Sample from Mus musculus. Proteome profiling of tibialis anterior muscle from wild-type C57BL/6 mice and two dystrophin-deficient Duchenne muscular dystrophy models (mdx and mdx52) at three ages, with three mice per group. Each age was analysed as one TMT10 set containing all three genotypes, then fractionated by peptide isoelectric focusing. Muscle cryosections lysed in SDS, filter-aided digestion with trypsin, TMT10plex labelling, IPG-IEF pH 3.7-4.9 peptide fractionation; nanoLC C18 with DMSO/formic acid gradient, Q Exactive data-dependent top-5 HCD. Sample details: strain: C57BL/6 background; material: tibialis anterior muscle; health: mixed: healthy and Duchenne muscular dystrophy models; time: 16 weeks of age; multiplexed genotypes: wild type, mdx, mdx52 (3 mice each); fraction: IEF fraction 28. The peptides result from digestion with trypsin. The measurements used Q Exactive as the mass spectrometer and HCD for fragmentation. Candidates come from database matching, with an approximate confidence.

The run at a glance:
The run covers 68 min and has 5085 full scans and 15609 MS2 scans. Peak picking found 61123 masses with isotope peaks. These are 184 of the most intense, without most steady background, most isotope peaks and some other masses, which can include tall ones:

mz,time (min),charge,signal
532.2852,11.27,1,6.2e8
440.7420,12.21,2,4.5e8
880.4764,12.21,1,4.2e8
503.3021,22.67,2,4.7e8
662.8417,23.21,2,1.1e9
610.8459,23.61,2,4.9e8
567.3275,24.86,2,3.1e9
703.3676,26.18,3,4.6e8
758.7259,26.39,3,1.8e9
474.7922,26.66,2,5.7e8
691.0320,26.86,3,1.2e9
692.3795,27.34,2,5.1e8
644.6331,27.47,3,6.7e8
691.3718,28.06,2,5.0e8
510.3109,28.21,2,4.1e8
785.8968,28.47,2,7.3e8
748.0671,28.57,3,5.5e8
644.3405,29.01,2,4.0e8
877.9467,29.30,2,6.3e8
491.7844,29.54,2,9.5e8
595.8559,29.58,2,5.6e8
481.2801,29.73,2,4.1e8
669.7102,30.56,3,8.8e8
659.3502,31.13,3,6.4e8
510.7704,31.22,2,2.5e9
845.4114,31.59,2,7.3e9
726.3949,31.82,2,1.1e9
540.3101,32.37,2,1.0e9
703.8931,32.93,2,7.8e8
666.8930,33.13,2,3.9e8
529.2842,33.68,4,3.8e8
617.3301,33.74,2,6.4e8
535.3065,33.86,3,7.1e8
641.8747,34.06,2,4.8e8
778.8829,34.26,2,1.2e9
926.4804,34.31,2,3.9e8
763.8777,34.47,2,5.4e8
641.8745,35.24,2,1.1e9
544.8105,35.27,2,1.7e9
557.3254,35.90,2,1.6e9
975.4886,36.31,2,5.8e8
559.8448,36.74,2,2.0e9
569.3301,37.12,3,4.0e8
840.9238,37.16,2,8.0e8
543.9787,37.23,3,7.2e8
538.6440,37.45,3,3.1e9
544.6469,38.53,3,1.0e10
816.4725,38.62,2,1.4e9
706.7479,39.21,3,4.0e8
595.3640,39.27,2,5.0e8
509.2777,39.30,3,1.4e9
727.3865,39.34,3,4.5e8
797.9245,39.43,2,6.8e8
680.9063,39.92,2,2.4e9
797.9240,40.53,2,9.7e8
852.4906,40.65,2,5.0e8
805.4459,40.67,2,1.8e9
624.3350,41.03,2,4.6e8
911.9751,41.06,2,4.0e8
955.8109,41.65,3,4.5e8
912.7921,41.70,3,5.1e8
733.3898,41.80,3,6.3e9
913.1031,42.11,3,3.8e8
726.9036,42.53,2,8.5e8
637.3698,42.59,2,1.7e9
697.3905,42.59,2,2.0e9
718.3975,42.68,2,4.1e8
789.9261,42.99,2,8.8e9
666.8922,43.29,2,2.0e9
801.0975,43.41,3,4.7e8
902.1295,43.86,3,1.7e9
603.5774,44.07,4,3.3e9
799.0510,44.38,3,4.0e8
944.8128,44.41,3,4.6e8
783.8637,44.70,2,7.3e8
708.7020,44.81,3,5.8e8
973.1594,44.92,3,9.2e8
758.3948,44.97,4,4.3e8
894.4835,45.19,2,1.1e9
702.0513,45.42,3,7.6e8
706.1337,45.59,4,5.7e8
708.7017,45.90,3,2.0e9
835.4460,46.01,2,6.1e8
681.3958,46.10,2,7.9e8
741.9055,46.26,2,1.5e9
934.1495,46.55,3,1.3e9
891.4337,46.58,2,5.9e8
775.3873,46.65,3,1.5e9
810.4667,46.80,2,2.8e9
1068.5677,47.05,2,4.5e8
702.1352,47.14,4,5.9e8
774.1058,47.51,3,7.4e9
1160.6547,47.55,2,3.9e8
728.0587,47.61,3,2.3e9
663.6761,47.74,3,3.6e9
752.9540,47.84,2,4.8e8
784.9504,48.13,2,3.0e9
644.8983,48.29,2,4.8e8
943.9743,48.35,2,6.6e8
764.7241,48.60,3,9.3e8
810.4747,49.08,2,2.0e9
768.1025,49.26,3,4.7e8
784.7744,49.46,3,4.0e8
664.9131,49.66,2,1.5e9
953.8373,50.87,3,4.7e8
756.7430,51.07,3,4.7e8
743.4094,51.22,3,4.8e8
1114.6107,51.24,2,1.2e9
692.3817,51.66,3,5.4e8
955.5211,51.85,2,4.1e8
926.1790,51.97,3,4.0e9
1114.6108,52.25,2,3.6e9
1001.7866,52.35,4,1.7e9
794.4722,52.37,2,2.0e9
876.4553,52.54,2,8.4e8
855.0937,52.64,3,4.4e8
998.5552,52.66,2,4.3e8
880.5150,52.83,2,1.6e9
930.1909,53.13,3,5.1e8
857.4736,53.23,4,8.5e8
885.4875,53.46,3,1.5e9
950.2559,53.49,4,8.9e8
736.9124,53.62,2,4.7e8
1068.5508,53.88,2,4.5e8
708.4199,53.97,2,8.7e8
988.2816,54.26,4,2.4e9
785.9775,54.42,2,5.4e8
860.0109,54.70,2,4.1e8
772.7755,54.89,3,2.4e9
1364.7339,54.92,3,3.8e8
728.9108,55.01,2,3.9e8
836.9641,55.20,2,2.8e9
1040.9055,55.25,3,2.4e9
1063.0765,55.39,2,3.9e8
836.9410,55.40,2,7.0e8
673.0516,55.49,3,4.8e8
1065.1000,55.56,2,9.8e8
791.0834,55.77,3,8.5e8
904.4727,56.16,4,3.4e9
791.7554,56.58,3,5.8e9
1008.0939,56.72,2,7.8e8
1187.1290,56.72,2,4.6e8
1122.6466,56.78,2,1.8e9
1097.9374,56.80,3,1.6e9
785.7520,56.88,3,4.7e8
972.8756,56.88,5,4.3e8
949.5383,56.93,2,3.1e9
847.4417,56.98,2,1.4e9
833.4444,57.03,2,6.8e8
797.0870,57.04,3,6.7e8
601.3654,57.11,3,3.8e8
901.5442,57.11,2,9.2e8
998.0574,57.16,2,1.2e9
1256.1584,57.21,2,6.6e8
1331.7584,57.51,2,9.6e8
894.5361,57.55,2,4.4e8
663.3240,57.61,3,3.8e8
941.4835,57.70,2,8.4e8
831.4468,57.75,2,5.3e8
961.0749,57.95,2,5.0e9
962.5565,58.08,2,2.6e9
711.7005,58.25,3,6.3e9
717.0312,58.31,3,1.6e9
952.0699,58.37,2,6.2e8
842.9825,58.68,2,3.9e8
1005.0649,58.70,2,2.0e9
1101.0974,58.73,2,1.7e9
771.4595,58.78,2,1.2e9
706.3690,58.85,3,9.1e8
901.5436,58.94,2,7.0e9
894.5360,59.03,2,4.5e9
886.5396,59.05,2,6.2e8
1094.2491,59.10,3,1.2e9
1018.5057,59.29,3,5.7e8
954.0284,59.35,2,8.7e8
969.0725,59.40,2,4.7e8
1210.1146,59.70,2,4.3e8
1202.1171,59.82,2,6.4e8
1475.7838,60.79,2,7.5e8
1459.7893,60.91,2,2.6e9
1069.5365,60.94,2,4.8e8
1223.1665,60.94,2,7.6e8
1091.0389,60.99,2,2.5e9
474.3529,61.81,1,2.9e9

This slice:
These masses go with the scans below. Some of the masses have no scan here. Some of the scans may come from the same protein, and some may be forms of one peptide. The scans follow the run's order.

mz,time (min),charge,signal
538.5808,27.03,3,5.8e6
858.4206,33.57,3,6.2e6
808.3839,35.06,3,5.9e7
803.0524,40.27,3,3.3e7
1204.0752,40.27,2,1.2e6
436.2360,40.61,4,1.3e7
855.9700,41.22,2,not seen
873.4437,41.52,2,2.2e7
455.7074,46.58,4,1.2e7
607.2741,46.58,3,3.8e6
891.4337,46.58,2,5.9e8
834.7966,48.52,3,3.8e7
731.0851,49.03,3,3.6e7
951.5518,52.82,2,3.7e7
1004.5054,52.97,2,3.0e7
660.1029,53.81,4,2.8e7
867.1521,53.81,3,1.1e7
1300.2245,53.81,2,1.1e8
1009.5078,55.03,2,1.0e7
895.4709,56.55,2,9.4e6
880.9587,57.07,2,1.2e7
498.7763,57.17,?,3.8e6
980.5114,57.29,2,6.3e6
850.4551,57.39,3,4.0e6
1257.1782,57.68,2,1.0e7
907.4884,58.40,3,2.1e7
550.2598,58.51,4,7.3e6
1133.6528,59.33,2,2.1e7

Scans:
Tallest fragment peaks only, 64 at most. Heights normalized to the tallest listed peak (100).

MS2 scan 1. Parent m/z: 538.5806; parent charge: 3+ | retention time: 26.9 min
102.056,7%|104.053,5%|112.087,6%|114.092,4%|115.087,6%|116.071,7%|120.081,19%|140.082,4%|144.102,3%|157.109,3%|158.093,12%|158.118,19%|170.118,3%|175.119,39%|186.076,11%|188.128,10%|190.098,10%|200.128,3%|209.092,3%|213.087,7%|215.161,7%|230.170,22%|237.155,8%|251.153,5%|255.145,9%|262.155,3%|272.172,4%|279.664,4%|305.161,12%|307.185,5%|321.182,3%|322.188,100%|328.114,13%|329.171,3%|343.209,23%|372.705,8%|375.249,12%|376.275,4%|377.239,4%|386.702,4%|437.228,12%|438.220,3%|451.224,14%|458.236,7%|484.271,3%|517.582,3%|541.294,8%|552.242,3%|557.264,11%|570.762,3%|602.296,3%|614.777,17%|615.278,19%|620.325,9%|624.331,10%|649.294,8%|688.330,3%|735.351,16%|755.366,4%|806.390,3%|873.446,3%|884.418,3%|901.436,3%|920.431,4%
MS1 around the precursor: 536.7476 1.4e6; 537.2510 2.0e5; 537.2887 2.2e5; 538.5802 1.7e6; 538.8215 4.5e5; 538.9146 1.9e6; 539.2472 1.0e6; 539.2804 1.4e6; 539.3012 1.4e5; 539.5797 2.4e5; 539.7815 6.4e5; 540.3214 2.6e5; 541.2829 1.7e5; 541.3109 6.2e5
Shortlist: {"(tmt)-RN(deam)GM(ox)MEPDDFR": "favoured, 75%", "(tmt)-RN(deam)GMM(ox)EPDDFR": "outside chance, 25%"}
Same sequence; the site is what is uncertain.
Source protein: Alpha-actinin-3 (Actn3, O88990)
Identified fragments, taking the likeliest candidate: 102.06 (imm. E), 104.05 (imm. M), 112.09 (imm. R-NH3), 120.08 (imm. F), 157.11 (y1-H2O), 158.09 (y1-NH3), 175.12 (y1), 230.17 (intact tag), 251.15 (b2^2), 279.66 (b3^2), 305.16 (y2-NH3), 322.19 (y2), 328.11 (int. PDD), 484.27 (b2-NH3), 541.29 (b3-NH3), 552.24 (y4), 649.29 (y5), 688.33 (b4-NH3), 901.44 (b6-CH4SO)

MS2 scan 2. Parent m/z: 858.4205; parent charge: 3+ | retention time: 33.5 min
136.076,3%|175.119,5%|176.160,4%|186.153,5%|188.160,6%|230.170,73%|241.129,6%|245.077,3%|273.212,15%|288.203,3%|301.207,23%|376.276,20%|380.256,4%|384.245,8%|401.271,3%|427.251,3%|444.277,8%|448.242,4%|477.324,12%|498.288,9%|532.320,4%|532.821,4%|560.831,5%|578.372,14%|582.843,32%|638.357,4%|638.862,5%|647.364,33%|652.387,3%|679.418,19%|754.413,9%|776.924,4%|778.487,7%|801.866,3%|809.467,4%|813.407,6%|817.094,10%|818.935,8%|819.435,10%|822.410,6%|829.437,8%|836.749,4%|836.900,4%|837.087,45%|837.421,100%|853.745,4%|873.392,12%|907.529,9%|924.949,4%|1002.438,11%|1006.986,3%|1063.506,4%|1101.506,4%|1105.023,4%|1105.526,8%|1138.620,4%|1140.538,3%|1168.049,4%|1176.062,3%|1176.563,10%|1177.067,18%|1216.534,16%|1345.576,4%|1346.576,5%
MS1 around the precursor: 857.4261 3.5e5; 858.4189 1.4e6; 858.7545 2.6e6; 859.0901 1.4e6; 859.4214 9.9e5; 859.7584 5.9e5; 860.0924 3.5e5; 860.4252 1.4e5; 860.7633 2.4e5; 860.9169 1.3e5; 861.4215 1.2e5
Shortlist: {"(tmt)-AM(ox)NYD(-h2o)DEVDETREVTTTK(tmt)": "uncertain, 45%", "(tmt)-AM(ox)NYDD(-h2o)EVDETREVTTTK(tmt)": "uncertain, 45%", "something unlisted": "outside chance, 10%"}
Same sequence; the site is what is uncertain.
Source protein: Titin (Ttn, A2ASS6)
Identified fragments, taking the likeliest candidate: 136.08 (imm. Y), 230.17 (intact tag), 273.21 (a1), 301.21 (b1), 376.28 (y1), 384.25 (b2-CH4SO), 448.24 (b2), 477.32 (y2), 498.29 (b3-CH4SO), 532.32 (y7^2), 532.82 (y7^2 iso1), 578.37 (y3), 582.84 (y8^2), 638.36 (y9-H2O^2), 638.86 (y9-H2O^2 iso1), 647.36 (y9^2), 679.42 (y4), 754.41 (y11^2), 778.49 (y5), 818.94 (y12^2), 819.44 (y12^2 iso1), 837.09 (prec-CH4SO^3), 837.42 (prec-CH4SO^3 iso1), 873.39 (b6-CH4SO), 907.53 (y6), 924.95 (y14^2), 1002.44 (b7-CH4SO), 1063.51 (y16^2), 1101.51 (b8-CH4SO), 1216.53 (b9-CH4SO), 1345.58 (b10-CH4SO), 1346.58 (b10-CH4SO iso1)

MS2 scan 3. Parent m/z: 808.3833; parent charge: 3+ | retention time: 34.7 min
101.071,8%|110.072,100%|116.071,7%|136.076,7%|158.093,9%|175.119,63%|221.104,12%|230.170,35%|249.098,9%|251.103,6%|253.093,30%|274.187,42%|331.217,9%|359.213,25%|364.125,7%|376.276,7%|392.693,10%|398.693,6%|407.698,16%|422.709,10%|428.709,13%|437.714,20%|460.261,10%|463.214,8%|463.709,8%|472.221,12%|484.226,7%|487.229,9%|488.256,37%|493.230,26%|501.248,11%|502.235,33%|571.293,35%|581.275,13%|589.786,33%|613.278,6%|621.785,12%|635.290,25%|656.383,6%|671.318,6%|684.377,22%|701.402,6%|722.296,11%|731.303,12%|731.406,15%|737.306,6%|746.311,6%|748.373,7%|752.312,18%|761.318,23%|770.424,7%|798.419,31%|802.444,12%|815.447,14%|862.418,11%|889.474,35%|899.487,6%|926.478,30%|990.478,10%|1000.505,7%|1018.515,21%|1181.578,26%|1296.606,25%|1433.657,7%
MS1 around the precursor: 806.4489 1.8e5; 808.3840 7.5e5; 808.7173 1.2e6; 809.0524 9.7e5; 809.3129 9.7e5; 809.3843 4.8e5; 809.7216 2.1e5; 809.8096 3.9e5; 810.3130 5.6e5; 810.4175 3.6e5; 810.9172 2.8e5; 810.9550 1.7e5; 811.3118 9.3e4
Shortlist: {"(tmt)-EEM(ox)LNQHDYESASLQEVR": "secure, 99%"}
Source protein: Alpha-actinin-3 (Actn3, O88990)
Identified fragments: 101.07 (imm. Q), 110.07 (imm. H), 136.08 (imm. Y), 158.09 (y1-NH3), 175.12 (y1), 230.17 (intact tag), 253.09 (int. HD), 274.19 (y2), 331.22 (a1), 359.21 (b1), 460.26 (a2), 488.26 (b2), 501.25 (y9-NH3^2), 571.29 (b3-CH4SO), 613.28 (b8-NH3^2), 621.79 (b8^2), 635.29 (b3), 684.38 (b4-CH4SO), 731.41 (y6), 748.37 (b4), 798.42 (b5-CH4SO), 802.44 (y7), 862.42 (b5), 889.47 (y8), 926.48 (b6-CH4SO), 990.48 (b6), 1000.51 (y9-H2O), 1018.52 (y9), 1181.58 (y10), 1296.61 (y11), 1433.66 (y12)

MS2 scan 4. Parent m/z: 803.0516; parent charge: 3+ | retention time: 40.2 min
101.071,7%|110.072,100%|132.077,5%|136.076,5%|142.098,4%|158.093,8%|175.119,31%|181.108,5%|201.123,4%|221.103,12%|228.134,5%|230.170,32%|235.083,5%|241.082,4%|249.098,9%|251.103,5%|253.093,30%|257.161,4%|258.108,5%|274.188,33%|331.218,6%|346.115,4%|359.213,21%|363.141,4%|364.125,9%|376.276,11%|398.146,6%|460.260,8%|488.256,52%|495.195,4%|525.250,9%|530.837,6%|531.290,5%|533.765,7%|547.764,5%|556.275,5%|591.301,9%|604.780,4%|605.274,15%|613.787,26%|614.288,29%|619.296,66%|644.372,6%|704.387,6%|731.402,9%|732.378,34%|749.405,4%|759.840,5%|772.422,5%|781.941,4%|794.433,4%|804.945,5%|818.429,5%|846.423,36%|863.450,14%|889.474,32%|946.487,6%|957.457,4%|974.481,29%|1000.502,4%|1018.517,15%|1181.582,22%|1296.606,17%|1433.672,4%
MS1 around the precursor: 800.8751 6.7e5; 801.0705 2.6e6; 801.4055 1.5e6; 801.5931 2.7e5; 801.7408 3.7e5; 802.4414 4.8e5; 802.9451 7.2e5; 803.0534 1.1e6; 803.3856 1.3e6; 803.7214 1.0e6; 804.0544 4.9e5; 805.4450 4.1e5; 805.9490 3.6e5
Against scan 3, the neutral mass is about 16.00 Da lighter. Shared peaks include scan 3's y1, y2, y6, y8, y9, y10, y11 and y12. Shifted by that mass, divided by the ion's charge: that scan's b3 to 619.30, b4 to 732.38, b5 to 846.42, b6 to 974.48, b8^2 to 613.79.
Shortlist: {"(tmt)-EEMLNQHDYESASLQEVR": "secure, 99%"}
Source protein: Alpha-actinin-3 (Actn3, O88990)
Identified fragments: 101.07 (imm. Q), 110.07 (imm. H), 136.08 (imm. Y), 158.09 (y1-NH3), 175.12 (y1), 201.12 (int. SL), 228.13 (int. LN), 230.17 (intact tag), 253.09 (int. HD), 257.16 (y2-NH3), 258.11 (int. QE), 274.19 (y2), 331.22 (a1), 359.21 (b1), 460.26 (a2), 488.26 (b2), 495.20 (int. NQHD), 531.29 (y4), 547.76 (b7-NH3^2), 556.28 (b7^2), 604.78 (b8-H2O^2), 605.27 (b8-NH3^2), 613.79 (b8^2), 614.29 (b8^2 iso1), 619.30 (b3), 644.37 (y5), 704.39 (a4), 731.40 (y6), 732.38 (b4), 759.84 (b10^2), 818.43 (a5), 846.42 (b5), 889.47 (y8), 946.49 (a6), 957.46 (b6-NH3), 974.48 (b6), 1000.50 (y9-H2O), 1018.52 (y9), 1181.58 (y10), 1296.61 (y11), 1433.67 (y12)

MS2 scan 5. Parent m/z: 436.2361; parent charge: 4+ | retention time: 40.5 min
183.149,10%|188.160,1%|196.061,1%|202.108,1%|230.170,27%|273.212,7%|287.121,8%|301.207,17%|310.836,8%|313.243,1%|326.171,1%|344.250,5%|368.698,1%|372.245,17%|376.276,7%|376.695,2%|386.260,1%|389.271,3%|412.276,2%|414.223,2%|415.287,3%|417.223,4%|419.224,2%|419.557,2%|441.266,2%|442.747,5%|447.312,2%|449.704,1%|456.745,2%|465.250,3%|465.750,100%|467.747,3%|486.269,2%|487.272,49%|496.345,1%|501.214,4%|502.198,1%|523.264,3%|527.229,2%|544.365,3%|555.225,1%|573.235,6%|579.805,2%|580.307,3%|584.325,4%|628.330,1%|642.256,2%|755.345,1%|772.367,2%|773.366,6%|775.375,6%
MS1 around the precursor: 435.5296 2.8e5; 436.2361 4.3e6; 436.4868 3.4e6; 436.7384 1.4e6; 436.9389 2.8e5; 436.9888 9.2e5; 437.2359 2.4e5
Shortlist: unidentified

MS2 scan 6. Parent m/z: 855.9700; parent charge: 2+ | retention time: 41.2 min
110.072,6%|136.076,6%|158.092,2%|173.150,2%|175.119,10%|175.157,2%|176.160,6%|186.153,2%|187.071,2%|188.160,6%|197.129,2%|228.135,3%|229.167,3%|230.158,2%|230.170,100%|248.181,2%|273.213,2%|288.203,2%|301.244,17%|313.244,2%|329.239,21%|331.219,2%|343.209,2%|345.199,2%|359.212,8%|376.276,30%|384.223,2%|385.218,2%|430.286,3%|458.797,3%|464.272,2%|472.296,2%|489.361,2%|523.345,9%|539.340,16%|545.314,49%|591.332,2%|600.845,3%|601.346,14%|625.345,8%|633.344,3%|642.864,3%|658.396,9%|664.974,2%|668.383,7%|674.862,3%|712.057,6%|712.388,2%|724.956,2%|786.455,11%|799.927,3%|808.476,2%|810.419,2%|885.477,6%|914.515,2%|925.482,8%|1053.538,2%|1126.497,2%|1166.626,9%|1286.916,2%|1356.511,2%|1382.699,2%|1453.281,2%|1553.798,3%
Shortlist: {"(tmt)-VTDLQAGEEYK(tmt)": "secure, 99%"}
Source protein: Titin (Ttn, A2ASS6)
Identified fragments: 136.08 (imm. Y), 187.07 (int. GE), 230.17 (intact tag), 301.24 (a1), 329.24 (b1), 376.28 (y1), 430.29 (b2), 539.34 (y2), 545.31 (b3), 658.40 (b4), 668.38 (y3), 786.46 (b5), 914.52 (b7), 925.48 (y6), 1053.54 (y7), 1166.63 (y8), 1382.70 (y10)

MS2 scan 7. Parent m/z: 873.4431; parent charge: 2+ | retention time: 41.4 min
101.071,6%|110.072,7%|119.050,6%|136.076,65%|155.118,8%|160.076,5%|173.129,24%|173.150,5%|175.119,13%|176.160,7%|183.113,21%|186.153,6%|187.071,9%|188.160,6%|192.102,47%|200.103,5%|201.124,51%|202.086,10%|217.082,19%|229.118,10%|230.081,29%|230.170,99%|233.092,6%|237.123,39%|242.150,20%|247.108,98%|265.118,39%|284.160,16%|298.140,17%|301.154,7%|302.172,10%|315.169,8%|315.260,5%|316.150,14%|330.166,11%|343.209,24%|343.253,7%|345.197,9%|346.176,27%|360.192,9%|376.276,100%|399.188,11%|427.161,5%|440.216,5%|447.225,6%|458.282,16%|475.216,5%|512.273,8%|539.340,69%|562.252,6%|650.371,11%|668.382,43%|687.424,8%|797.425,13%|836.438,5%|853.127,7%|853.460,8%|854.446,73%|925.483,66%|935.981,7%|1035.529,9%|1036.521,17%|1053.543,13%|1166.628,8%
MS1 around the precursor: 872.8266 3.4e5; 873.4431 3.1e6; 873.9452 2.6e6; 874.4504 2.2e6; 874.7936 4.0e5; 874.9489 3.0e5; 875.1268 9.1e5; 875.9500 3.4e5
Relative to scan 6, the neutral mass is about 34.95 Da heavier. The peaks in common include that scan's y1, y2, y3, y6, y7 and y8.
Shortlist: {"YTVTDLQAGEEYK(tmt)": "secure, 99%"}
Source protein: Titin (Ttn, A2ASS6)
Identified fragments: 101.07 (imm. Q), 136.08 (imm. Y), 173.13 (int. TV-CO), 183.11 (int. TV-H2O), 187.07 (int. GE), 200.10 (int. QA), 201.12 (int. TV), 217.08 (int. TD), 229.12 (int. DL), 230.17 (intact tag), 237.12 (a2), 242.15 (int. LQ), 247.11 (b2-H2O), 265.12 (b2), 284.16 (int. TVT-H2O), 298.14 (int. VTD-H2O), 302.17 (int. TVT), 316.15 (int. VTD), 330.17 (int. TDL), 346.18 (b3-H2O), 376.28 (y1), 447.23 (b4-H2O), 539.34 (y2), 562.25 (b5-H2O), 650.37 (y3-H2O), 668.38 (y3), 797.43 (y4), 836.44 (y5-H2O), 854.45 (y5), 925.48 (y6), 1035.53 (y7-H2O), 1036.52 (y7-NH3), 1053.54 (y7), 1166.63 (y8)

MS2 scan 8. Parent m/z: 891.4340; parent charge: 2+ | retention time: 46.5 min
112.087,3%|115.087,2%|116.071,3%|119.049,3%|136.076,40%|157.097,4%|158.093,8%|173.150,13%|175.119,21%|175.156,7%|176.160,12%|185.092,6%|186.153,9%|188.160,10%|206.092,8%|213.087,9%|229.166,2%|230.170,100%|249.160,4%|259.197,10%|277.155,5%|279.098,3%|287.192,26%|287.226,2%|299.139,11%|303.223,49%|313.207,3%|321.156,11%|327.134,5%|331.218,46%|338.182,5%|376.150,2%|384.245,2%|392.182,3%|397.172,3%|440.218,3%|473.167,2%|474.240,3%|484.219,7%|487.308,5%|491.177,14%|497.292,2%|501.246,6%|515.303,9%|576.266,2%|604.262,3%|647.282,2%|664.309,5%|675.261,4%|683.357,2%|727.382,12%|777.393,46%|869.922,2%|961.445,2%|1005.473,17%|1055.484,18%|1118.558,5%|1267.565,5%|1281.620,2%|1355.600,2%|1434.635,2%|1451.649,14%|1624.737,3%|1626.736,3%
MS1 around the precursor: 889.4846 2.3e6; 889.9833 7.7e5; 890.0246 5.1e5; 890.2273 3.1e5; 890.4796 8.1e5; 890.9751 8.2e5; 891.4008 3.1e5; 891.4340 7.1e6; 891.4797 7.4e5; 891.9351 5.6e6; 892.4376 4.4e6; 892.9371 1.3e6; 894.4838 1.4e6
Shortlist: {"(tmt)-TPSPDYDLYYYR": "secure, 99%"}
Source protein: Titin (Ttn, A2ASS6)
Identified fragments: 112.09 (imm. R-NH3), 136.08 (imm. Y), 157.10 (int. PS-CO), 158.09 (y1-NH3), 175.12 (y1), 185.09 (int. PS), 213.09 (int. PD), 230.17 (intact tag), 249.16 (int. LY-CO), 277.16 (int. LY), 279.10 (int. DY), 299.14 (int. YY-CO), 303.22 (a1), 321.16 (y2-NH3), 327.13 (int. YY), 331.22 (b1), 338.18 (y2), 376.15 (int. PDY), 392.18 (int. YDL), 397.17 (int. PSPD), 440.22 (int. LYY), 484.22 (y3-NH3), 487.31 (a3), 491.18 (int. PDYD), 497.29 (b3-H2O), 501.25 (y3), 515.30 (b3), 604.26 (int. PDYDL), 647.28 (y4-NH3), 664.31 (y4), 675.26 (int. PSPDYD), 727.38 (b5), 777.39 (y5), 1005.47 (b7), 1055.48 (y7), 1118.56 (b8), 1267.57 (y9), 1281.62 (b9), 1451.65 (y11)

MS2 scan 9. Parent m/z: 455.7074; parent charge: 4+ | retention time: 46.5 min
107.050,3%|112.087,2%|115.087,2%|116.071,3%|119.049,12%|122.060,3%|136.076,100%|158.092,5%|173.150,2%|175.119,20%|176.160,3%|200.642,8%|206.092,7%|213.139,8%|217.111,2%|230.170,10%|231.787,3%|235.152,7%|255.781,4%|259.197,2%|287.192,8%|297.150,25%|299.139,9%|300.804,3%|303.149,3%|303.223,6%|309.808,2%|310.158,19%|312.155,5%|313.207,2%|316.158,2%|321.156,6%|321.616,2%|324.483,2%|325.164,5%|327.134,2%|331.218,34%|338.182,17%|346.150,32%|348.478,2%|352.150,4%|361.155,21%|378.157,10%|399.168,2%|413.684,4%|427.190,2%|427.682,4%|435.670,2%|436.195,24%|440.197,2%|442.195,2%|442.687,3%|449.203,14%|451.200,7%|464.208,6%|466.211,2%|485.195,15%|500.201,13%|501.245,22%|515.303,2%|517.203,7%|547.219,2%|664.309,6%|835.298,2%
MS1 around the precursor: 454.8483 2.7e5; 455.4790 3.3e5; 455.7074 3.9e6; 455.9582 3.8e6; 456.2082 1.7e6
Compared with scan 8, this peptide measures about 37.95 Da heavier. Shared peaks include that scan's b1, b3, y1, y2, y3 and y4.
Shortlist: {"(tmt)-TPSPDYDLYYYR with a calcium ion in place of two protons (+37.947 Da) (unlocalised)": "probable, 90%"}
Source protein: Titin (Ttn, A2ASS6)
Identified fragments: 112.09 (imm. R-NH3), 136.08 (imm. Y), 158.09 (y1-NH3), 175.12 (y1), 230.17 (intact tag), 303.22 (a1), 321.16 (y2-NH3), 327.13 (y9^4), 331.22 (b1), 338.18 (y2), 451.20 (prec-H2O^4), 501.25 (y3), 515.30 (b3), 547.22 (y7^2), 664.31 (y4)

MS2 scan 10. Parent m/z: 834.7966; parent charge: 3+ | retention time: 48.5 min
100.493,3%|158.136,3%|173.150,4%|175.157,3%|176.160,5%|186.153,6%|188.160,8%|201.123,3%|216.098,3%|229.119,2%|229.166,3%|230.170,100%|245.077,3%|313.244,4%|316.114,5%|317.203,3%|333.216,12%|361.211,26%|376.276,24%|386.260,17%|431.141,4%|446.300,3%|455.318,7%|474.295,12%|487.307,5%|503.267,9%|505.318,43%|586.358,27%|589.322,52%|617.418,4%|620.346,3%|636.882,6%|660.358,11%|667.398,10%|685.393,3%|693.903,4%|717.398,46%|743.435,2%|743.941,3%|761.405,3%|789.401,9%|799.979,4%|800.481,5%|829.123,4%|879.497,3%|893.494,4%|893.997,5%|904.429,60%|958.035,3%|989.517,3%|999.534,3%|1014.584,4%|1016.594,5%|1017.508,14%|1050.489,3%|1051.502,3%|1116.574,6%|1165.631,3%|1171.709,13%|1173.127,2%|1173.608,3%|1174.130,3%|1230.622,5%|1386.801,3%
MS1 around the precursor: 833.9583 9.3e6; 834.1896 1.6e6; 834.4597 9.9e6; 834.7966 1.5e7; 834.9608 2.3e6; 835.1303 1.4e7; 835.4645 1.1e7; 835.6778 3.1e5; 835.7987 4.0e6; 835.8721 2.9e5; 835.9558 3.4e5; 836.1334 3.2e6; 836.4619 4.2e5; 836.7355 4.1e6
Shortlist: {"(tmt)-MLDAEDIVNTPK(tmt)PDEK(tmt)": "secure, 99%"}
Source protein: Alpha-actinin-3 (Actn3, O88990)
Identified fragments: 201.12 (int. LD-CO), 216.10 (int. NT), 229.12 (int. LD), 230.17 (intact tag), 245.08 (int. ED), 316.11 (int. DAE), 333.22 (a1), 361.21 (b1), 376.28 (y1), 431.14 (int. DAED), 446.30 (a2), 455.32 (int. PK(tmt)), 474.30 (b2), 487.31 (y2-H2O), 505.32 (y2), 586.36 (y6^2), 589.32 (b3), 620.35 (y3), 636.88 (y7^2), 660.36 (b4), 667.40 (int. PK(tmt)PD), 685.39 (y8-NH3^2), 693.90 (y8^2), 717.40 (y4), 743.44 (y9^2), 743.94 (y9^2 iso1), 761.41 (a5), 789.40 (b5), 799.98 (y10^2), 800.48 (y10^2 iso1), 829.12 (prec-NH3^3), 893.49 (b12^2), 894.00 (b12^2 iso1), 904.43 (b6), 989.52 (a7), 999.53 (b14^2), 1017.51 (b7), 1116.57 (b8), 1171.71 (y6), 1230.62 (b9), 1386.80 (y8)

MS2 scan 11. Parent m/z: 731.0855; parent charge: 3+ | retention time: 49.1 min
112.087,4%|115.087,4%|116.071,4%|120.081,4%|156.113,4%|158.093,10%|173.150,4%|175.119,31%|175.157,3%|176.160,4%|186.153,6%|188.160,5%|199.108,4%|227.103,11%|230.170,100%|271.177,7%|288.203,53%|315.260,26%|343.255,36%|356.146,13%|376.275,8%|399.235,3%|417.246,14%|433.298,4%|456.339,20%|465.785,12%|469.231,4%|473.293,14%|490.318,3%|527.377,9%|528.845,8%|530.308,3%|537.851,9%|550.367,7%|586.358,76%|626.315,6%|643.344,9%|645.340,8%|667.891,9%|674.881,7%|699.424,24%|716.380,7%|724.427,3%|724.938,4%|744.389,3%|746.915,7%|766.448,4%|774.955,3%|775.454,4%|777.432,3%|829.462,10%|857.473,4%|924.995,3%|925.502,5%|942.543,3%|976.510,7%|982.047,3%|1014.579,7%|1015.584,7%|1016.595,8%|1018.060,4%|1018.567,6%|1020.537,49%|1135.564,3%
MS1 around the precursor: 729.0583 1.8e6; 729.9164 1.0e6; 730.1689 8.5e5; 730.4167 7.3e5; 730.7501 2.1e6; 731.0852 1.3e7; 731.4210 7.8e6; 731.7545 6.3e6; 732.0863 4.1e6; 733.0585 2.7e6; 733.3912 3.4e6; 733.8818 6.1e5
Shortlist: {"(tmt)-ILAGDK(tmt)N(deam)YITPEELR": "secure, 99%"}
Source protein: Alpha-actinin-3 (Actn3, O88990)
Identified fragments: 112.09 (imm. R-NH3), 158.09 (y1-NH3), 175.12 (y1), 199.11 (int. TP), 227.10 (int. PE), 230.17 (intact tag), 271.18 (y2-NH3), 288.20 (y2), 315.26 (a1), 343.26 (b1), 356.15 (int. PEE), 399.24 (y3-H2O), 417.25 (y3), 456.34 (b2), 469.23 (int. PEEL), 473.29 (int. DK(tmt)), 527.38 (b3), 528.85 (b6^2), 586.36 (b7^2), 626.32 (y5-NH3), 643.34 (y5), 645.34 (int. GDK(tmt)N(deam)), 667.89 (b8^2), 699.42 (b5), 724.43 (b9^2), 744.39 (y6), 746.92 (y10^2), 766.45 (b10-NH3^2), 774.96 (b10^2), 775.45 (b10^2 iso1), 857.47 (y7), 925.00 (y14^2), 925.50 (y14^2 iso1), 1020.54 (y8), 1135.56 (y9)

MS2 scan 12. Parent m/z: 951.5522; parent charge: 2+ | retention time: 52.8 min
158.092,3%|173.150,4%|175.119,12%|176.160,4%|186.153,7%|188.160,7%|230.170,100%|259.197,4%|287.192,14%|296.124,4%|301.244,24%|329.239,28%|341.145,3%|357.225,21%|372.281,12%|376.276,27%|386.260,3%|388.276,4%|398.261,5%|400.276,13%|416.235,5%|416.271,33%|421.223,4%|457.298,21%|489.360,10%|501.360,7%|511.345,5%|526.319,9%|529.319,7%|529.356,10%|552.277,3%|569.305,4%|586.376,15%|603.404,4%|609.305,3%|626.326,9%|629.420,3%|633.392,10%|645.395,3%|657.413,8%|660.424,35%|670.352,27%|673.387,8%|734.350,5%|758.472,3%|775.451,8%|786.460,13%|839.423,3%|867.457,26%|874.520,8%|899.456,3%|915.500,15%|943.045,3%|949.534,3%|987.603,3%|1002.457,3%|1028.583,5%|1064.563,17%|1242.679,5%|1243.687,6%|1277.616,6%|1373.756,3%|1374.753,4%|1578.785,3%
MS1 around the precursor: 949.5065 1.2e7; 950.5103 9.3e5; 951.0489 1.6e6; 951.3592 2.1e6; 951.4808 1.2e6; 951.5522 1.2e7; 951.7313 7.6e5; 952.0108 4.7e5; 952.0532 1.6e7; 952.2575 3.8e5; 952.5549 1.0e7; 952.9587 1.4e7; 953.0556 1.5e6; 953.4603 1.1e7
Shortlist: {"(tmt)-VSIGAEEIVDGNLK(tmt)": "secure, 99%"}
Source protein: Alpha-actinin-3 (Actn3, O88990)
Identified fragments: 230.17 (intact tag), 301.24 (a1), 329.24 (b1), 376.28 (y1), 388.28 (a2), 398.26 (b2-H2O), 416.27 (b2), 489.36 (y2), 501.36 (a3), 511.35 (b3-H2O), 529.36 (b3), 586.38 (b4), 603.40 (y3), 629.42 (a5), 657.41 (b5), 660.42 (y4), 775.45 (y5), 786.46 (b6), 874.52 (y6), 915.50 (b7), 943.05 (prec-NH3^2), 987.60 (y7), 1028.58 (b8), 1242.68 (b10), 1243.69 (b10 iso1), 1373.76 (y11), 1374.75 (y11 iso1)

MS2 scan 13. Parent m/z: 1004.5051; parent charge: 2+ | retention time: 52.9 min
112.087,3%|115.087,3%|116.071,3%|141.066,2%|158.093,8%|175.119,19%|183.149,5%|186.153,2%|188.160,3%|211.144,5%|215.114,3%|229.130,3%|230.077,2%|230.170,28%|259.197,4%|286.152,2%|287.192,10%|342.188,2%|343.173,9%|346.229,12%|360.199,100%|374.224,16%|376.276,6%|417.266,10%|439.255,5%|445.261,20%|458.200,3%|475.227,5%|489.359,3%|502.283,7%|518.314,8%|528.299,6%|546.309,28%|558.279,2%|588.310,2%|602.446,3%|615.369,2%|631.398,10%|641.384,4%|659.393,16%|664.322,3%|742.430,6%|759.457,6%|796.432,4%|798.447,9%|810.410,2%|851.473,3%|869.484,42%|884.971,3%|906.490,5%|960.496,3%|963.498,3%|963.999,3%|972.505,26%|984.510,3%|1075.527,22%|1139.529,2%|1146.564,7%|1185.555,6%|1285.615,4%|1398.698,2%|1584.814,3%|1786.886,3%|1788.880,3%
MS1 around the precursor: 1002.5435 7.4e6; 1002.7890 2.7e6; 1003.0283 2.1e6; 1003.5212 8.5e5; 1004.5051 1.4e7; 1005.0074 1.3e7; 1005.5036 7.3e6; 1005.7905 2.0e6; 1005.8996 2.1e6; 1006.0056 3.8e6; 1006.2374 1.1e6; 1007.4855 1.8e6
Shortlist: {"(tmt)-GSATLM(ox)W(diox)DAPLLDGGAR": "probable, 90%"}
Source protein: Titin (Ttn, A2ASS6)
Identified fragments: 112.09 (imm. R-NH3), 158.09 (y1-NH3), 175.12 (y1), 183.15 (int. PL-CO), 211.14 (int. PL), 229.13 (y2-NH3), 230.08 (int. DGG), 230.17 (intact tag), 259.20 (a1), 286.15 (y3-NH3), 287.19 (b1), 342.19 (y4-H2O), 343.17 (y4-NH3), 346.23 (a2), 360.20 (y4), 374.22 (b2), 417.27 (a3), 439.26 (int. PLLD), 445.26 (b3), 458.20 (y5-NH3), 475.23 (y5), 518.31 (a4), 528.30 (b4-H2O), 546.31 (b4), 588.31 (y6), 631.40 (a5), 641.38 (b5-H2O), 659.39 (b5), 742.43 (b6-CH4SO), 798.45 (y8), 851.47 (y9-H2O), 869.48 (y9), 960.50 (b7-CH4SO), 972.51 (prec-CH4SO^2), 984.51 (y10), 1075.53 (b8-CH4SO), 1139.53 (b8), 1146.56 (b9-CH4SO), 1185.56 (y11-NH3), 1285.62 (y12-CH4SO), 1398.70 (y13-CH4SO), 1584.81 (b13-CH4SO)

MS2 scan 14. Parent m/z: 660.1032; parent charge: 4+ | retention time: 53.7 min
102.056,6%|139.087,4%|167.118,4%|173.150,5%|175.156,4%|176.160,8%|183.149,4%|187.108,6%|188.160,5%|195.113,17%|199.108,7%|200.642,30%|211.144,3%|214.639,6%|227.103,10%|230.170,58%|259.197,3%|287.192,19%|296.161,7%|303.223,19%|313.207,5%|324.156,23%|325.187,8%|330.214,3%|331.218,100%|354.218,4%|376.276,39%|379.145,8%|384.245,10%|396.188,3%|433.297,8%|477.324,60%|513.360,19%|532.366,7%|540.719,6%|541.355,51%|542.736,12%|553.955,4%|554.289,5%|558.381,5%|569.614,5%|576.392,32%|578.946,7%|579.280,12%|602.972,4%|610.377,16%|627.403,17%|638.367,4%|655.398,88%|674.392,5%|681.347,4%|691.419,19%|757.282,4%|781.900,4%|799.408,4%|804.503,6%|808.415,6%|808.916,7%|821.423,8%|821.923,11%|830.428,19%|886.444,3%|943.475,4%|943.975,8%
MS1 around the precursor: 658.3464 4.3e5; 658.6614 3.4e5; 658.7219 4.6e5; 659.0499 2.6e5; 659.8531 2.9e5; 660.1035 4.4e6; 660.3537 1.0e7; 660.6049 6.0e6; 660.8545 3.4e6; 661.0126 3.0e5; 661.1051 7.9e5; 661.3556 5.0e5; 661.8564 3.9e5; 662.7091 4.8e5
Shortlist: {"(tmt)-TPLNPPEPPSNPPEVLDVTK(tmt), carrying a calcium ion in place of two protons (+37.947 Da) at an undetermined site": "probable, 90%"}
Source protein: Titin (Ttn, A2ASS6)
Identified fragments: 102.06 (imm. E), 167.12 (int. PP-CO), 183.15 (int. PL-CO), 195.11 (int. PP), 199.11 (int. PE-CO), 211.14 (int. PL), 227.10 (int. PE), 230.17 (intact tag), 303.22 (a1), 324.16 (int. PPE), 325.19 (int. PLN), 331.22 (b1), 376.28 (y1), 396.19 (int. PPSN), 477.32 (y2), 513.36 (a3), 541.36 (b3), 558.38 (y3-H2O), 576.39 (y3), 627.40 (a4), 638.37 (b4-NH3), 655.40 (b4), 674.39 (y4-NH3), 681.35 (y10-NH3^2), 691.42 (y4), 781.90 (y12^2), 804.50 (y5), 821.42 (y13-H2O^2), 821.92 (y13-H2O^2 iso1), 830.43 (y13^2), 943.48 (y15^2), 943.98 (y15^2 iso1)

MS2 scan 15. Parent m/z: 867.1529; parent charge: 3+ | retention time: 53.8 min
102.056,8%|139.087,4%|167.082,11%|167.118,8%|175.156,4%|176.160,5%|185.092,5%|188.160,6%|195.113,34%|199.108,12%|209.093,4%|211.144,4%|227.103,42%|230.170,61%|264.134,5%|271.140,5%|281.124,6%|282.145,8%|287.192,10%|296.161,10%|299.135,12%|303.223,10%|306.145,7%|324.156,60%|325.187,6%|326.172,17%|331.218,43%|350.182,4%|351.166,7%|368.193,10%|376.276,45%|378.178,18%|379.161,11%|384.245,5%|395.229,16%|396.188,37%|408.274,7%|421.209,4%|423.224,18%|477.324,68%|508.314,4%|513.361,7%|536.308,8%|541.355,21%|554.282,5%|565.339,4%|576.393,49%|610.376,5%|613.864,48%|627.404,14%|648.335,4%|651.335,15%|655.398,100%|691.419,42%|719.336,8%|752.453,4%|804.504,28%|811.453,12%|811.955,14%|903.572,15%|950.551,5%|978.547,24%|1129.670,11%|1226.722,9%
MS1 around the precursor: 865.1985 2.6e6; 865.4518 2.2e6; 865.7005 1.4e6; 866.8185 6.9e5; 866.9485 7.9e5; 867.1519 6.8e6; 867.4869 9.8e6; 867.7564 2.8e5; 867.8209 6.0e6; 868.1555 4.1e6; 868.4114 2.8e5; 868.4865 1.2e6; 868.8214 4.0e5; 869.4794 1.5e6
Relative to scan 14, this peptide measures about 37.95 Da lighter. Recurring here: scan 14's b1, b3, b4, y1, y2, y3, y4 and y5. Moved by the same mass, divided by the ion's charge: that scan's y13^2 to 811.45.
Shortlist: {"(tmt)-TPLNPPEPPSNPPEVLDVTK(tmt)": "secure, 99%"}
Source protein: Titin (Ttn, A2ASS6)
Identified fragments: 102.06 (imm. E), 167.08 (int. PS-H2O), 167.12 (int. PP-CO), 185.09 (int. PS), 195.11 (int. PP), 199.11 (int. PE-CO), 209.09 (int. PE-H2O), 211.14 (int. PL), 227.10 (int. PE), 230.17 (intact tag), 264.13 (int. PPS-H2O), 281.12 (int. PSN-H2O), 282.15 (int. PPS), 299.14 (int. PSN), 303.22 (a1), 306.15 (int. PPE-H2O), 324.16 (int. PPE), 325.19 (int. PLN), 326.17 (int. PEV), 331.22 (b1), 376.28 (y1), 396.19 (int. PPSN), 421.21 (int. PPEP), 423.22 (int. PPEV), 477.32 (y2), 513.36 (a3), 536.31 (int. PPEVL), 541.36 (b3), 554.28 (int. PEVLD), 565.34 (y8^2), 576.39 (y3), 613.86 (y9^2), 627.40 (a4), 648.34 (int. PLNPPE), 651.34 (int. PPEVLD), 655.40 (b4), 691.42 (y4), 752.45 (b5), 804.50 (y5), 811.45 (y13^2), 811.96 (y13^2 iso1), 903.57 (y6), 950.55 (a7), 978.55 (b7), 1129.67 (y8), 1226.72 (y9)

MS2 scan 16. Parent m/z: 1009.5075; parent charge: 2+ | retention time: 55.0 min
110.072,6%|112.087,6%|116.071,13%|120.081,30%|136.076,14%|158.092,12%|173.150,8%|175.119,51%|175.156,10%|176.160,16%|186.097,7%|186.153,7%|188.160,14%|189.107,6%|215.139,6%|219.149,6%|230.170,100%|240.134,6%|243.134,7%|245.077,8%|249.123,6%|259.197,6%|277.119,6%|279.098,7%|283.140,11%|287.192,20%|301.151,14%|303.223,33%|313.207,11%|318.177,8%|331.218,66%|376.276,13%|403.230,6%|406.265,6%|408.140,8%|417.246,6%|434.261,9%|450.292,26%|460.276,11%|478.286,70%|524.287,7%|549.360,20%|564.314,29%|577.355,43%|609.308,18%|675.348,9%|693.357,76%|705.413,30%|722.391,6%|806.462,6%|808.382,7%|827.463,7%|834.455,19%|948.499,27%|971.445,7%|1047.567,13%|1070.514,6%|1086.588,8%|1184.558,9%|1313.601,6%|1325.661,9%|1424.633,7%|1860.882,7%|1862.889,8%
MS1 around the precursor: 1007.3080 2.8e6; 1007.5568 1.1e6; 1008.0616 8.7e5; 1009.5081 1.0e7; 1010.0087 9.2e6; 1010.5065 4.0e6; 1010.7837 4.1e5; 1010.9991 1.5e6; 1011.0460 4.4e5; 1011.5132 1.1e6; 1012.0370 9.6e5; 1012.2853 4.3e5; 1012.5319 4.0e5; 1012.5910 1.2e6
Shortlist: {"(tmt)-TFVQENVYDEFVE(me)R": "probable, 90%"}
Source protein: Aldehyde dehydrogenase, mitochondrial (Aldh2, P47738)
Identified fragments: 112.09 (imm. R-NH3), 120.08 (imm. F), 136.08 (imm. Y), 158.09 (y1-NH3), 175.12 (y1), 215.14 (int. VE(me)-CO), 230.17 (intact tag), 243.13 (int. VE(me)), 245.08 (int. DE), 249.12 (int. EF-CO), 277.12 (int. EF), 279.10 (int. YD), 301.15 (y2-NH3), 303.22 (a1), 318.18 (y2), 331.22 (b1), 408.14 (int. YDE), 417.25 (y3), 450.29 (a2), 460.28 (b2-H2O), 478.29 (b2), 549.36 (a3), 564.31 (y4), 577.36 (b3), 675.35 (y5-H2O), 693.36 (y5), 705.41 (b4), 806.46 (a5), 808.38 (y6), 834.46 (b5), 948.50 (b6), 971.45 (y7), 1047.57 (b7), 1070.51 (y8), 1184.56 (y9), 1313.60 (y10), 1325.66 (b9), 1424.63 (y11-NH3)

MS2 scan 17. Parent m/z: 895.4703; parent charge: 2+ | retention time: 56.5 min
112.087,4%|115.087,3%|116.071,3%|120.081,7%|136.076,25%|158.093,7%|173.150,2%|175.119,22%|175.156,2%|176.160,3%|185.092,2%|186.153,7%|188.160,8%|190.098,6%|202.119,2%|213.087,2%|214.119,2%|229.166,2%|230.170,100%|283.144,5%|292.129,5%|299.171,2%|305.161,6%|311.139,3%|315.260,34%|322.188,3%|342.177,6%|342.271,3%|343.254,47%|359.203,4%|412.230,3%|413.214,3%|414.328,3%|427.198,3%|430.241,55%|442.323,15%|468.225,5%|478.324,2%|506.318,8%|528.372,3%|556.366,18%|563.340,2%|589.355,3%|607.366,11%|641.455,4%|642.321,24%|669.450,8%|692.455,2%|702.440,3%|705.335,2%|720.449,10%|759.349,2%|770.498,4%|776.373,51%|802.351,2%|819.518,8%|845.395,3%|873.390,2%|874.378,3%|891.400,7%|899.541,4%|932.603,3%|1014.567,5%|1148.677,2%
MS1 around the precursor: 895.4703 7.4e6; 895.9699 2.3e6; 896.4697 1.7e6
Shortlist: {"(tmt)-IVNLTEN(deam)AGYYFR": "secure, 99%"}
Source protein: Titin (Ttn, A2ASS6)
Identified fragments: 112.09 (imm. R-NH3), 120.08 (imm. F), 136.08 (imm. Y), 158.09 (y1-NH3), 175.12 (y1), 214.12 (int. VN), 230.17 (intact tag), 283.14 (int. YF-CO), 292.13 (int. AGY), 305.16 (y2-NH3), 311.14 (int. YF), 315.26 (a1), 322.19 (y2), 343.25 (b1), 414.33 (a2), 442.32 (b2), 468.23 (y3-NH3), 528.37 (a3), 556.37 (b3), 641.46 (a4), 669.45 (b4), 705.34 (y5), 759.35 (y6-NH3), 770.50 (b5), 776.37 (y6), 874.38 (y7-NH3), 891.40 (y7), 899.54 (b6), 1014.57 (b7)

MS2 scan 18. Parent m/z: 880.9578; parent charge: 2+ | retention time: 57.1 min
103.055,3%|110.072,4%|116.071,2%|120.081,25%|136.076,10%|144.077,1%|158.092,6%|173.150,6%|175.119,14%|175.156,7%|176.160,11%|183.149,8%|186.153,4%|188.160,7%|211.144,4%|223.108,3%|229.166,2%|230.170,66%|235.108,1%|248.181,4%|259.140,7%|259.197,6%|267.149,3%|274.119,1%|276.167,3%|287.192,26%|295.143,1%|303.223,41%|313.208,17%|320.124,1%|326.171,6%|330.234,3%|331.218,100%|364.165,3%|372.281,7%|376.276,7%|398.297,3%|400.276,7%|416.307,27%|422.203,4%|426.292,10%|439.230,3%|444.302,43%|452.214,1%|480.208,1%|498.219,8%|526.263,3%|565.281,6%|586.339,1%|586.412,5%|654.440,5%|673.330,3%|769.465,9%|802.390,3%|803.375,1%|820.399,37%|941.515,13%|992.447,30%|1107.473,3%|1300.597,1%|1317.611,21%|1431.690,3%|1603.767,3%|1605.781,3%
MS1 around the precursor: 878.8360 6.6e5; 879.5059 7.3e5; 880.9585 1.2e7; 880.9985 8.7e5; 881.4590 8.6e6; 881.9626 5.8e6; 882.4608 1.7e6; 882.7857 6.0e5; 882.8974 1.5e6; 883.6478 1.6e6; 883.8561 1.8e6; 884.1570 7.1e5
Shortlist: {"(tmt)-TIPIDGDFFSYTR": "secure, 99%"}
Source protein: Aldehyde dehydrogenase, mitochondrial (Aldh2, P47738)
Identified fragments: 120.08 (imm. F), 136.08 (imm. Y), 158.09 (y1-NH3), 175.12 (y1), 183.15 (int. IP-CO), 211.14 (int. IP), 230.17 (intact tag), 235.11 (int. FS), 259.14 (y2-NH3), 267.15 (int. FF-CO), 276.17 (y2), 295.14 (int. FF), 303.22 (a1), 320.12 (int. GDF), 326.17 (int. PID), 331.22 (b1), 416.31 (a2), 422.20 (y3-NH3), 426.29 (b2-H2O), 439.23 (y3), 444.30 (b2), 498.22 (int. PIDGD), 526.26 (y4), 654.44 (b4), 673.33 (y5), 769.47 (b5), 802.39 (y6-H2O), 803.38 (y6-NH3), 820.40 (y6), 941.52 (b7), 992.45 (y8), 1107.47 (y9), 1300.60 (y11-NH3), 1317.61 (y11)

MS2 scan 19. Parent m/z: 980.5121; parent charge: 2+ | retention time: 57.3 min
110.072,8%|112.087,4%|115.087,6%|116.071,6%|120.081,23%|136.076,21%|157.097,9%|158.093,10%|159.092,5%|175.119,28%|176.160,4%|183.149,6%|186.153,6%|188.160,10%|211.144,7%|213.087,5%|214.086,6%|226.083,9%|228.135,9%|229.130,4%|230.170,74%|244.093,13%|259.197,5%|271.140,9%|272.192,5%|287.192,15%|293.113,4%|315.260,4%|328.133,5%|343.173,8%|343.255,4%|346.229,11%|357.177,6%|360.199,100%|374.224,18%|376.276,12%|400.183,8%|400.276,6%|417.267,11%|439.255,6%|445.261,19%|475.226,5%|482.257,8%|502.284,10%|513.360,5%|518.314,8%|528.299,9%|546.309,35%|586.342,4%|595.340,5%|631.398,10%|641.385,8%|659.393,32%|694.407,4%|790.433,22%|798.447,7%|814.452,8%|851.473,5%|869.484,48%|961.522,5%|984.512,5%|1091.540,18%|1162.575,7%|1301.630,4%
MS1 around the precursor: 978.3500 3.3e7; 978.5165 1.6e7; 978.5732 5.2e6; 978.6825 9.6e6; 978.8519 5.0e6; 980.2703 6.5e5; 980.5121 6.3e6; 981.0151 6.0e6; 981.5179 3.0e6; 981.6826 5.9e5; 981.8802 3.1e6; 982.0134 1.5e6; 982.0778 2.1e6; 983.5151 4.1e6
Against scan 13, the neutral mass is about 47.99 Da lighter. Recurring here: that scan's b4, b5, y1, y4, y5, y8, y9 and y10. Moved by the same mass: scan 13's b8 to 1091.54.
Shortlist: {"(tmt)-GSATLMWDAPLLDGGAR": "secure, 99%"}
Source protein: Titin (Ttn, A2ASS6)
Identified fragments: 112.09 (imm. R-NH3), 158.09 (y1-NH3), 159.09 (imm. W), 175.12 (y1), 183.15 (int. PL-CO), 211.14 (int. PL), 229.13 (y2-NH3), 230.17 (intact tag), 259.20 (a1), 287.19 (b1), 343.17 (y4-NH3), 346.23 (a2), 360.20 (y4), 374.22 (b2), 417.27 (a3), 439.26 (int. PLLD), 445.26 (b3), 475.23 (y5), 518.31 (a4), 528.30 (b4-H2O), 546.31 (b4), 631.40 (a5), 641.39 (b5-H2O), 659.39 (b5), 790.43 (b6), 798.45 (y8), 851.47 (y9-H2O), 869.48 (y9), 984.51 (y10), 1091.54 (b8), 1162.58 (b9), 1301.63 (y12)

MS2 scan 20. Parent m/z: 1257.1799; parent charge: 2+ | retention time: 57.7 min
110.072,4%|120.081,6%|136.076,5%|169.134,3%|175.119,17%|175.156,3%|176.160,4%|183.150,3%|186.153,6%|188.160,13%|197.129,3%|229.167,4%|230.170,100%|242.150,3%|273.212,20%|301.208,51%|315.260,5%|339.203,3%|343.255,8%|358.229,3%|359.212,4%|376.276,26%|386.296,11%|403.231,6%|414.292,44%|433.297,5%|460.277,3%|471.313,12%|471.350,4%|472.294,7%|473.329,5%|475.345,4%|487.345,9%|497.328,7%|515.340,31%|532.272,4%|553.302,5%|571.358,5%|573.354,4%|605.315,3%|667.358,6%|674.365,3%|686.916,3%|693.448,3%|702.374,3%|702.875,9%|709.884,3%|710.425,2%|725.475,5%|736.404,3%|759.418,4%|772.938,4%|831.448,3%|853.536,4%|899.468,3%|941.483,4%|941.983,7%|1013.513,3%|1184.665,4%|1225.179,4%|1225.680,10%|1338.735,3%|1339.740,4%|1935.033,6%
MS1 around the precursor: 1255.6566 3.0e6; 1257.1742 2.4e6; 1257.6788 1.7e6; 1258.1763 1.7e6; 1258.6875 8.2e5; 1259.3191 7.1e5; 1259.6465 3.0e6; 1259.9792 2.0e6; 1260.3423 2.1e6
Shortlist: {"(tmt)-ALTPLQEEM(ox)AGLLQQIEVER": "probable, 90%"}
Source protein: Large ribosomal subunit protein mL46 (Mrpl46, Q9EQI8)
Identified fragments: 175.12 (y1), 230.17 (intact tag), 242.15 (int. AGL), 273.21 (a1), 301.21 (b1), 339.20 (int. PLQ), 386.30 (a2), 403.23 (y3), 414.29 (b2), 487.35 (a3), 497.33 (b3-H2O), 515.34 (b3), 532.27 (y4), 725.48 (b5), 853.54 (b6), 1184.67 (y10), 1225.18 (prec-CH4SO^2), 1225.68 (prec-CH4SO^2 iso1), 1338.74 (y12-CH4SO), 1339.74 (y12-CH4SO iso1)

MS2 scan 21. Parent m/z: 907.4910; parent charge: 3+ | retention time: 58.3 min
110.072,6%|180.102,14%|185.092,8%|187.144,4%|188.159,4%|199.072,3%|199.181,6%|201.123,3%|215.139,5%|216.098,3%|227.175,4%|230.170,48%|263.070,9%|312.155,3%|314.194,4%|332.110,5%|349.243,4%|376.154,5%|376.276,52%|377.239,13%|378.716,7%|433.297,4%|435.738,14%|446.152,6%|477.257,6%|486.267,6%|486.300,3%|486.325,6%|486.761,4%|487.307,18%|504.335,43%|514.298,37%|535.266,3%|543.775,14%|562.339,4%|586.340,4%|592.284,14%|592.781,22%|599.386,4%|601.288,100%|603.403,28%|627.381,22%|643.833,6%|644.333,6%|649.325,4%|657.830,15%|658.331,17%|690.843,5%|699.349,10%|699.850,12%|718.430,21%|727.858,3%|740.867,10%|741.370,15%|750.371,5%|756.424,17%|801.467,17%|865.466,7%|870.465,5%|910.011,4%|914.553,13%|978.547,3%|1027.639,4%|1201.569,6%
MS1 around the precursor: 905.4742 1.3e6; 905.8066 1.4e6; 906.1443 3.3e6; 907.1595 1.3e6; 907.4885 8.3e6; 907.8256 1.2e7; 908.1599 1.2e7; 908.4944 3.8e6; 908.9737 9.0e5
Shortlist: {"(tmt)-FHIENTDDLTTLIIM(ox)DVQK(tmt)": "secure, 99%"}
Source protein: Titin (Ttn, A2ASS6)
Identified fragments: 110.07 (imm. H), 187.14 (int. LT-CO), 199.18 (int. LI-CO), 215.14 (int. LT), 216.10 (int. NT), 227.18 (int. LI), 230.17 (intact tag), 263.07 (int. M(ox)D), 314.19 (b3^2), 332.11 (int. TDD), 349.24 (a1), 376.15 (int. IM(ox)D), 376.28 (y1), 377.24 (b1), 378.72 (b4^2), 435.74 (b5^2), 446.15 (int. NTDD), 477.26 (b6-H2O^2), 486.30 (a2), 486.33 (y2-H2O), 487.31 (y2-NH3), 504.34 (y2), 514.30 (b2), 535.27 (b7-NH3^2), 543.78 (b7^2), 592.28 (b8-H2O^2), 592.78 (b8-NH3^2), 599.39 (a3), 601.29 (b8^2), 603.40 (y3), 627.38 (b3), 657.83 (b9^2), 658.33 (b9^2 iso1), 699.35 (b10-H2O^2), 699.85 (b10-H2O^2 iso1), 718.43 (y4), 750.37 (b11-NH3^2), 756.42 (b4), 801.47 (y5-CH4SO), 865.47 (y5), 870.47 (b5), 914.55 (y6-CH4SO), 978.55 (y6), 1027.64 (y7-CH4SO), 1201.57 (b8)

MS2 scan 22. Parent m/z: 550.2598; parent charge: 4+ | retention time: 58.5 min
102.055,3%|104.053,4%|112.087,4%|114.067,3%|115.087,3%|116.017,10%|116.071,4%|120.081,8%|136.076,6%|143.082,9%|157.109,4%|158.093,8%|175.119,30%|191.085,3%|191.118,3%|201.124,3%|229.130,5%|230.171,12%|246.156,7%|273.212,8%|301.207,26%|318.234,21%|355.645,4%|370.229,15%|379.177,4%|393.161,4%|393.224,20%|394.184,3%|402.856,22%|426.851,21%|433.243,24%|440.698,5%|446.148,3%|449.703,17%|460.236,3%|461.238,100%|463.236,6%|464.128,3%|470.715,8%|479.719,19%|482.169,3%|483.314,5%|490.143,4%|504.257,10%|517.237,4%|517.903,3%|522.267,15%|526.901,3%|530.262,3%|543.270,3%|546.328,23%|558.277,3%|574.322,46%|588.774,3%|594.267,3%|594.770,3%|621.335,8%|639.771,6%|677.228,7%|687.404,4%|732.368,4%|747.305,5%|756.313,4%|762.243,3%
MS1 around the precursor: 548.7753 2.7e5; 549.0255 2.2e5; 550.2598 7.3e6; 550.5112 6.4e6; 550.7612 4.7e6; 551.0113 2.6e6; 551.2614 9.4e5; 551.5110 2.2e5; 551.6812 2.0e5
Shortlist: {"(tmt)-AC(cam)LISMGYDLGEVEFAR + a calcium ion in place of two protons (+37.947 Da) (site open)": "probable, 90%"}
Source protein: Alpha-actinin-3 (Actn3, O88990)
Identified fragments: 102.06 (imm. E), 104.05 (imm. M), 112.09 (imm. R-NH3), 120.08 (imm. F), 136.08 (imm. Y), 157.11 (y1-H2O), 158.09 (y1-NH3), 175.12 (y1), 201.12 (int. IS), 229.13 (y2-NH3), 230.17 (intact tag), 246.16 (y2), 273.21 (a1), 301.21 (b1), 393.22 (y3), 433.24 (a2), 461.24 (b2), 504.26 (y4-H2O), 522.27 (y4), 546.33 (a3), 574.32 (b3), 621.34 (y5), 687.40 (b4), 732.37 (y6-H2O), 747.31 (y13-H2O^2), 756.31 (y13^2)

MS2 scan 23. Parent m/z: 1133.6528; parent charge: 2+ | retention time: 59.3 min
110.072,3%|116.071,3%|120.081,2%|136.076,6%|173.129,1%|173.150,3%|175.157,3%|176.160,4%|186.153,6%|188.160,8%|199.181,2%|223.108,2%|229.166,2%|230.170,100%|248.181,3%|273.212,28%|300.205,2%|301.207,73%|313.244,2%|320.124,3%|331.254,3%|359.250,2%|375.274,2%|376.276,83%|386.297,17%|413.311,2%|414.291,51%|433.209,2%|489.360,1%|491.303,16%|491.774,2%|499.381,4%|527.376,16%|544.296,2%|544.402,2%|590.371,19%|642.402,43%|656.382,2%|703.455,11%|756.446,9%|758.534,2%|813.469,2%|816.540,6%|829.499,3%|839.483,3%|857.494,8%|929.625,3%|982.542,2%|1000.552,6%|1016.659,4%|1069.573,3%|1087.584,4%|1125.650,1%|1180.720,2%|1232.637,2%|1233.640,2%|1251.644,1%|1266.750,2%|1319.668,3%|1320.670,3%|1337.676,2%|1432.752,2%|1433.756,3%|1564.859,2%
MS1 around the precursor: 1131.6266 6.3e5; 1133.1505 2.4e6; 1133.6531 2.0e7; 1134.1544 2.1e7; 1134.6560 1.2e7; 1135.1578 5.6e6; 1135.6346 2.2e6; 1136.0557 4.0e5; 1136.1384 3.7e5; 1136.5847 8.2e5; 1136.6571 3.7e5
Shortlist: {"(tmt)-AIIDNTE(me)SYSLLIVDK(tmt)": "probable, 90%"}
Source protein: Titin (Ttn, A2ASS6)
Identified fragments: 136.08 (imm. Y), 230.17 (intact tag), 273.21 (a1), 301.21 (b1), 359.25 (y1-NH3), 376.28 (y1), 386.30 (a2), 414.29 (b2), 491.30 (y2), 499.38 (a3), 527.38 (b3), 590.37 (y3), 642.40 (b4), 703.46 (y4), 756.45 (b5), 816.54 (y5), 829.50 (a6), 839.48 (b6-H2O), 857.49 (b6), 929.63 (y6), 982.54 (b7-H2O), 1000.55 (b7), 1016.66 (y7), 1069.57 (b8-H2O), 1087.58 (b8), 1232.64 (b9-H2O), 1233.64 (b9-H2O iso1), 1266.75 (y9), 1319.67 (b10-H2O), 1320.67 (b10-H2O iso1), 1337.68 (b10), 1432.75 (b11-H2O), 1433.76 (b11-H2O iso1)

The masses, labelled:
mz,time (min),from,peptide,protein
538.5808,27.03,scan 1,(tmt)-RN(deam)GM(ox)MEPDDFR (site uncertain),Actn3
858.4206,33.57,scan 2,(tmt)-AM(ox)NYD(-h2o)DEVDETREVTTTK(tmt) (site uncertain),Ttn
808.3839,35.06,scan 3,(tmt)-EEM(ox)LNQHDYESASLQEVR,Actn3
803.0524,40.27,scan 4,(tmt)-EEMLNQHDYESASLQEVR,Actn3
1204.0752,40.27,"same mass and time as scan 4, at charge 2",(tmt)-EEMLNQHDYESASLQEVR,Actn3
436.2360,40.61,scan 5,unknown,-
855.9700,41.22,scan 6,(tmt)-VTDLQAGEEYK(tmt),Ttn
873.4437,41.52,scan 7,YTVTDLQAGEEYK(tmt),Ttn
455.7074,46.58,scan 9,"(tmt)-TPSPDYDLYYYR, carrying a calcium ion in place of two protons (+37.947 Da) at an undetermined site",Ttn
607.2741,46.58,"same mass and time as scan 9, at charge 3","(tmt)-TPSPDYDLYYYR plus a calcium ion in place of two protons (+37.947 Da), site not determined",Ttn
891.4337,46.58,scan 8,(tmt)-TPSPDYDLYYYR,Ttn
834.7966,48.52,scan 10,(tmt)-MLDAEDIVNTPK(tmt)PDEK(tmt),Actn3
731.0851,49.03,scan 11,(tmt)-ILAGDK(tmt)N(deam)YITPEELR,Actn3
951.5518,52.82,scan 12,(tmt)-VSIGAEEIVDGNLK(tmt),Actn3
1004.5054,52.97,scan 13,(tmt)-GSATLM(ox)W(diox)DAPLLDGGAR,Ttn
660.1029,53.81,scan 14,(tmt)-TPLNPPEPPSNPPEVLDVTK(tmt) + a calcium ion in place of two protons (+37.947 Da) (site open),Ttn
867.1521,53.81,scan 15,(tmt)-TPLNPPEPPSNPPEVLDVTK(tmt),Ttn
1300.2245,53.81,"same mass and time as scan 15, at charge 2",(tmt)-TPLNPPEPPSNPPEVLDVTK(tmt),Ttn
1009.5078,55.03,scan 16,(tmt)-TFVQENVYDEFVE(me)R,Aldh2
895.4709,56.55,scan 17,(tmt)-IVNLTEN(deam)AGYYFR,Ttn
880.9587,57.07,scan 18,(tmt)-TIPIDGDFFSYTR,Aldh2
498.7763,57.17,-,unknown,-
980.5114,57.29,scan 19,(tmt)-GSATLMWDAPLLDGGAR,Ttn
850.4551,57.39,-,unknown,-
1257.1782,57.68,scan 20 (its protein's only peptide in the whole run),(tmt)-ALTPLQEEM(ox)AGLLQQIEVER,Mrpl46 (rests on one peptide)
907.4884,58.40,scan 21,(tmt)-FHIENTDDLTTLIIM(ox)DVQK(tmt),Ttn
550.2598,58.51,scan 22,"(tmt)-AC(cam)LISMGYDLGEVEFAR, carrying a calcium ion in place of two protons (+37.947 Da) at an undetermined site",Actn3
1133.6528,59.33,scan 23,(tmt)-AIIDNTE(me)SYSLLIVDK(tmt),Ttn

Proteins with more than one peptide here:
- Scans 1, 3, 4, 10, 11, 12 and 22: 6 peptides of Alpha-actinin-3 (Actn3, O88990). These scans cover residues 121-134, 234-249, 427-444, 775-802 and 843-857 of its 900 residues.
- Scans 2, 6, 7, 8, 9, 13, 14, 15, 17, 19, 21 and 23: 9 peptides of Titin (Ttn, A2ASS6). These scans cover residues 30102-30114, 30252-30268, 31280-31295, 32113-32132, 32574-32586, 33010-33027, 33859-33870 and 35167-35185 of its 35213 residues.
- Scans 16 and 18: 2 peptides of Aldehyde dehydrogenase, mitochondrial (Aldh2, P47738). These scans cover residues 162-174 and 327-340 of its 519 residues.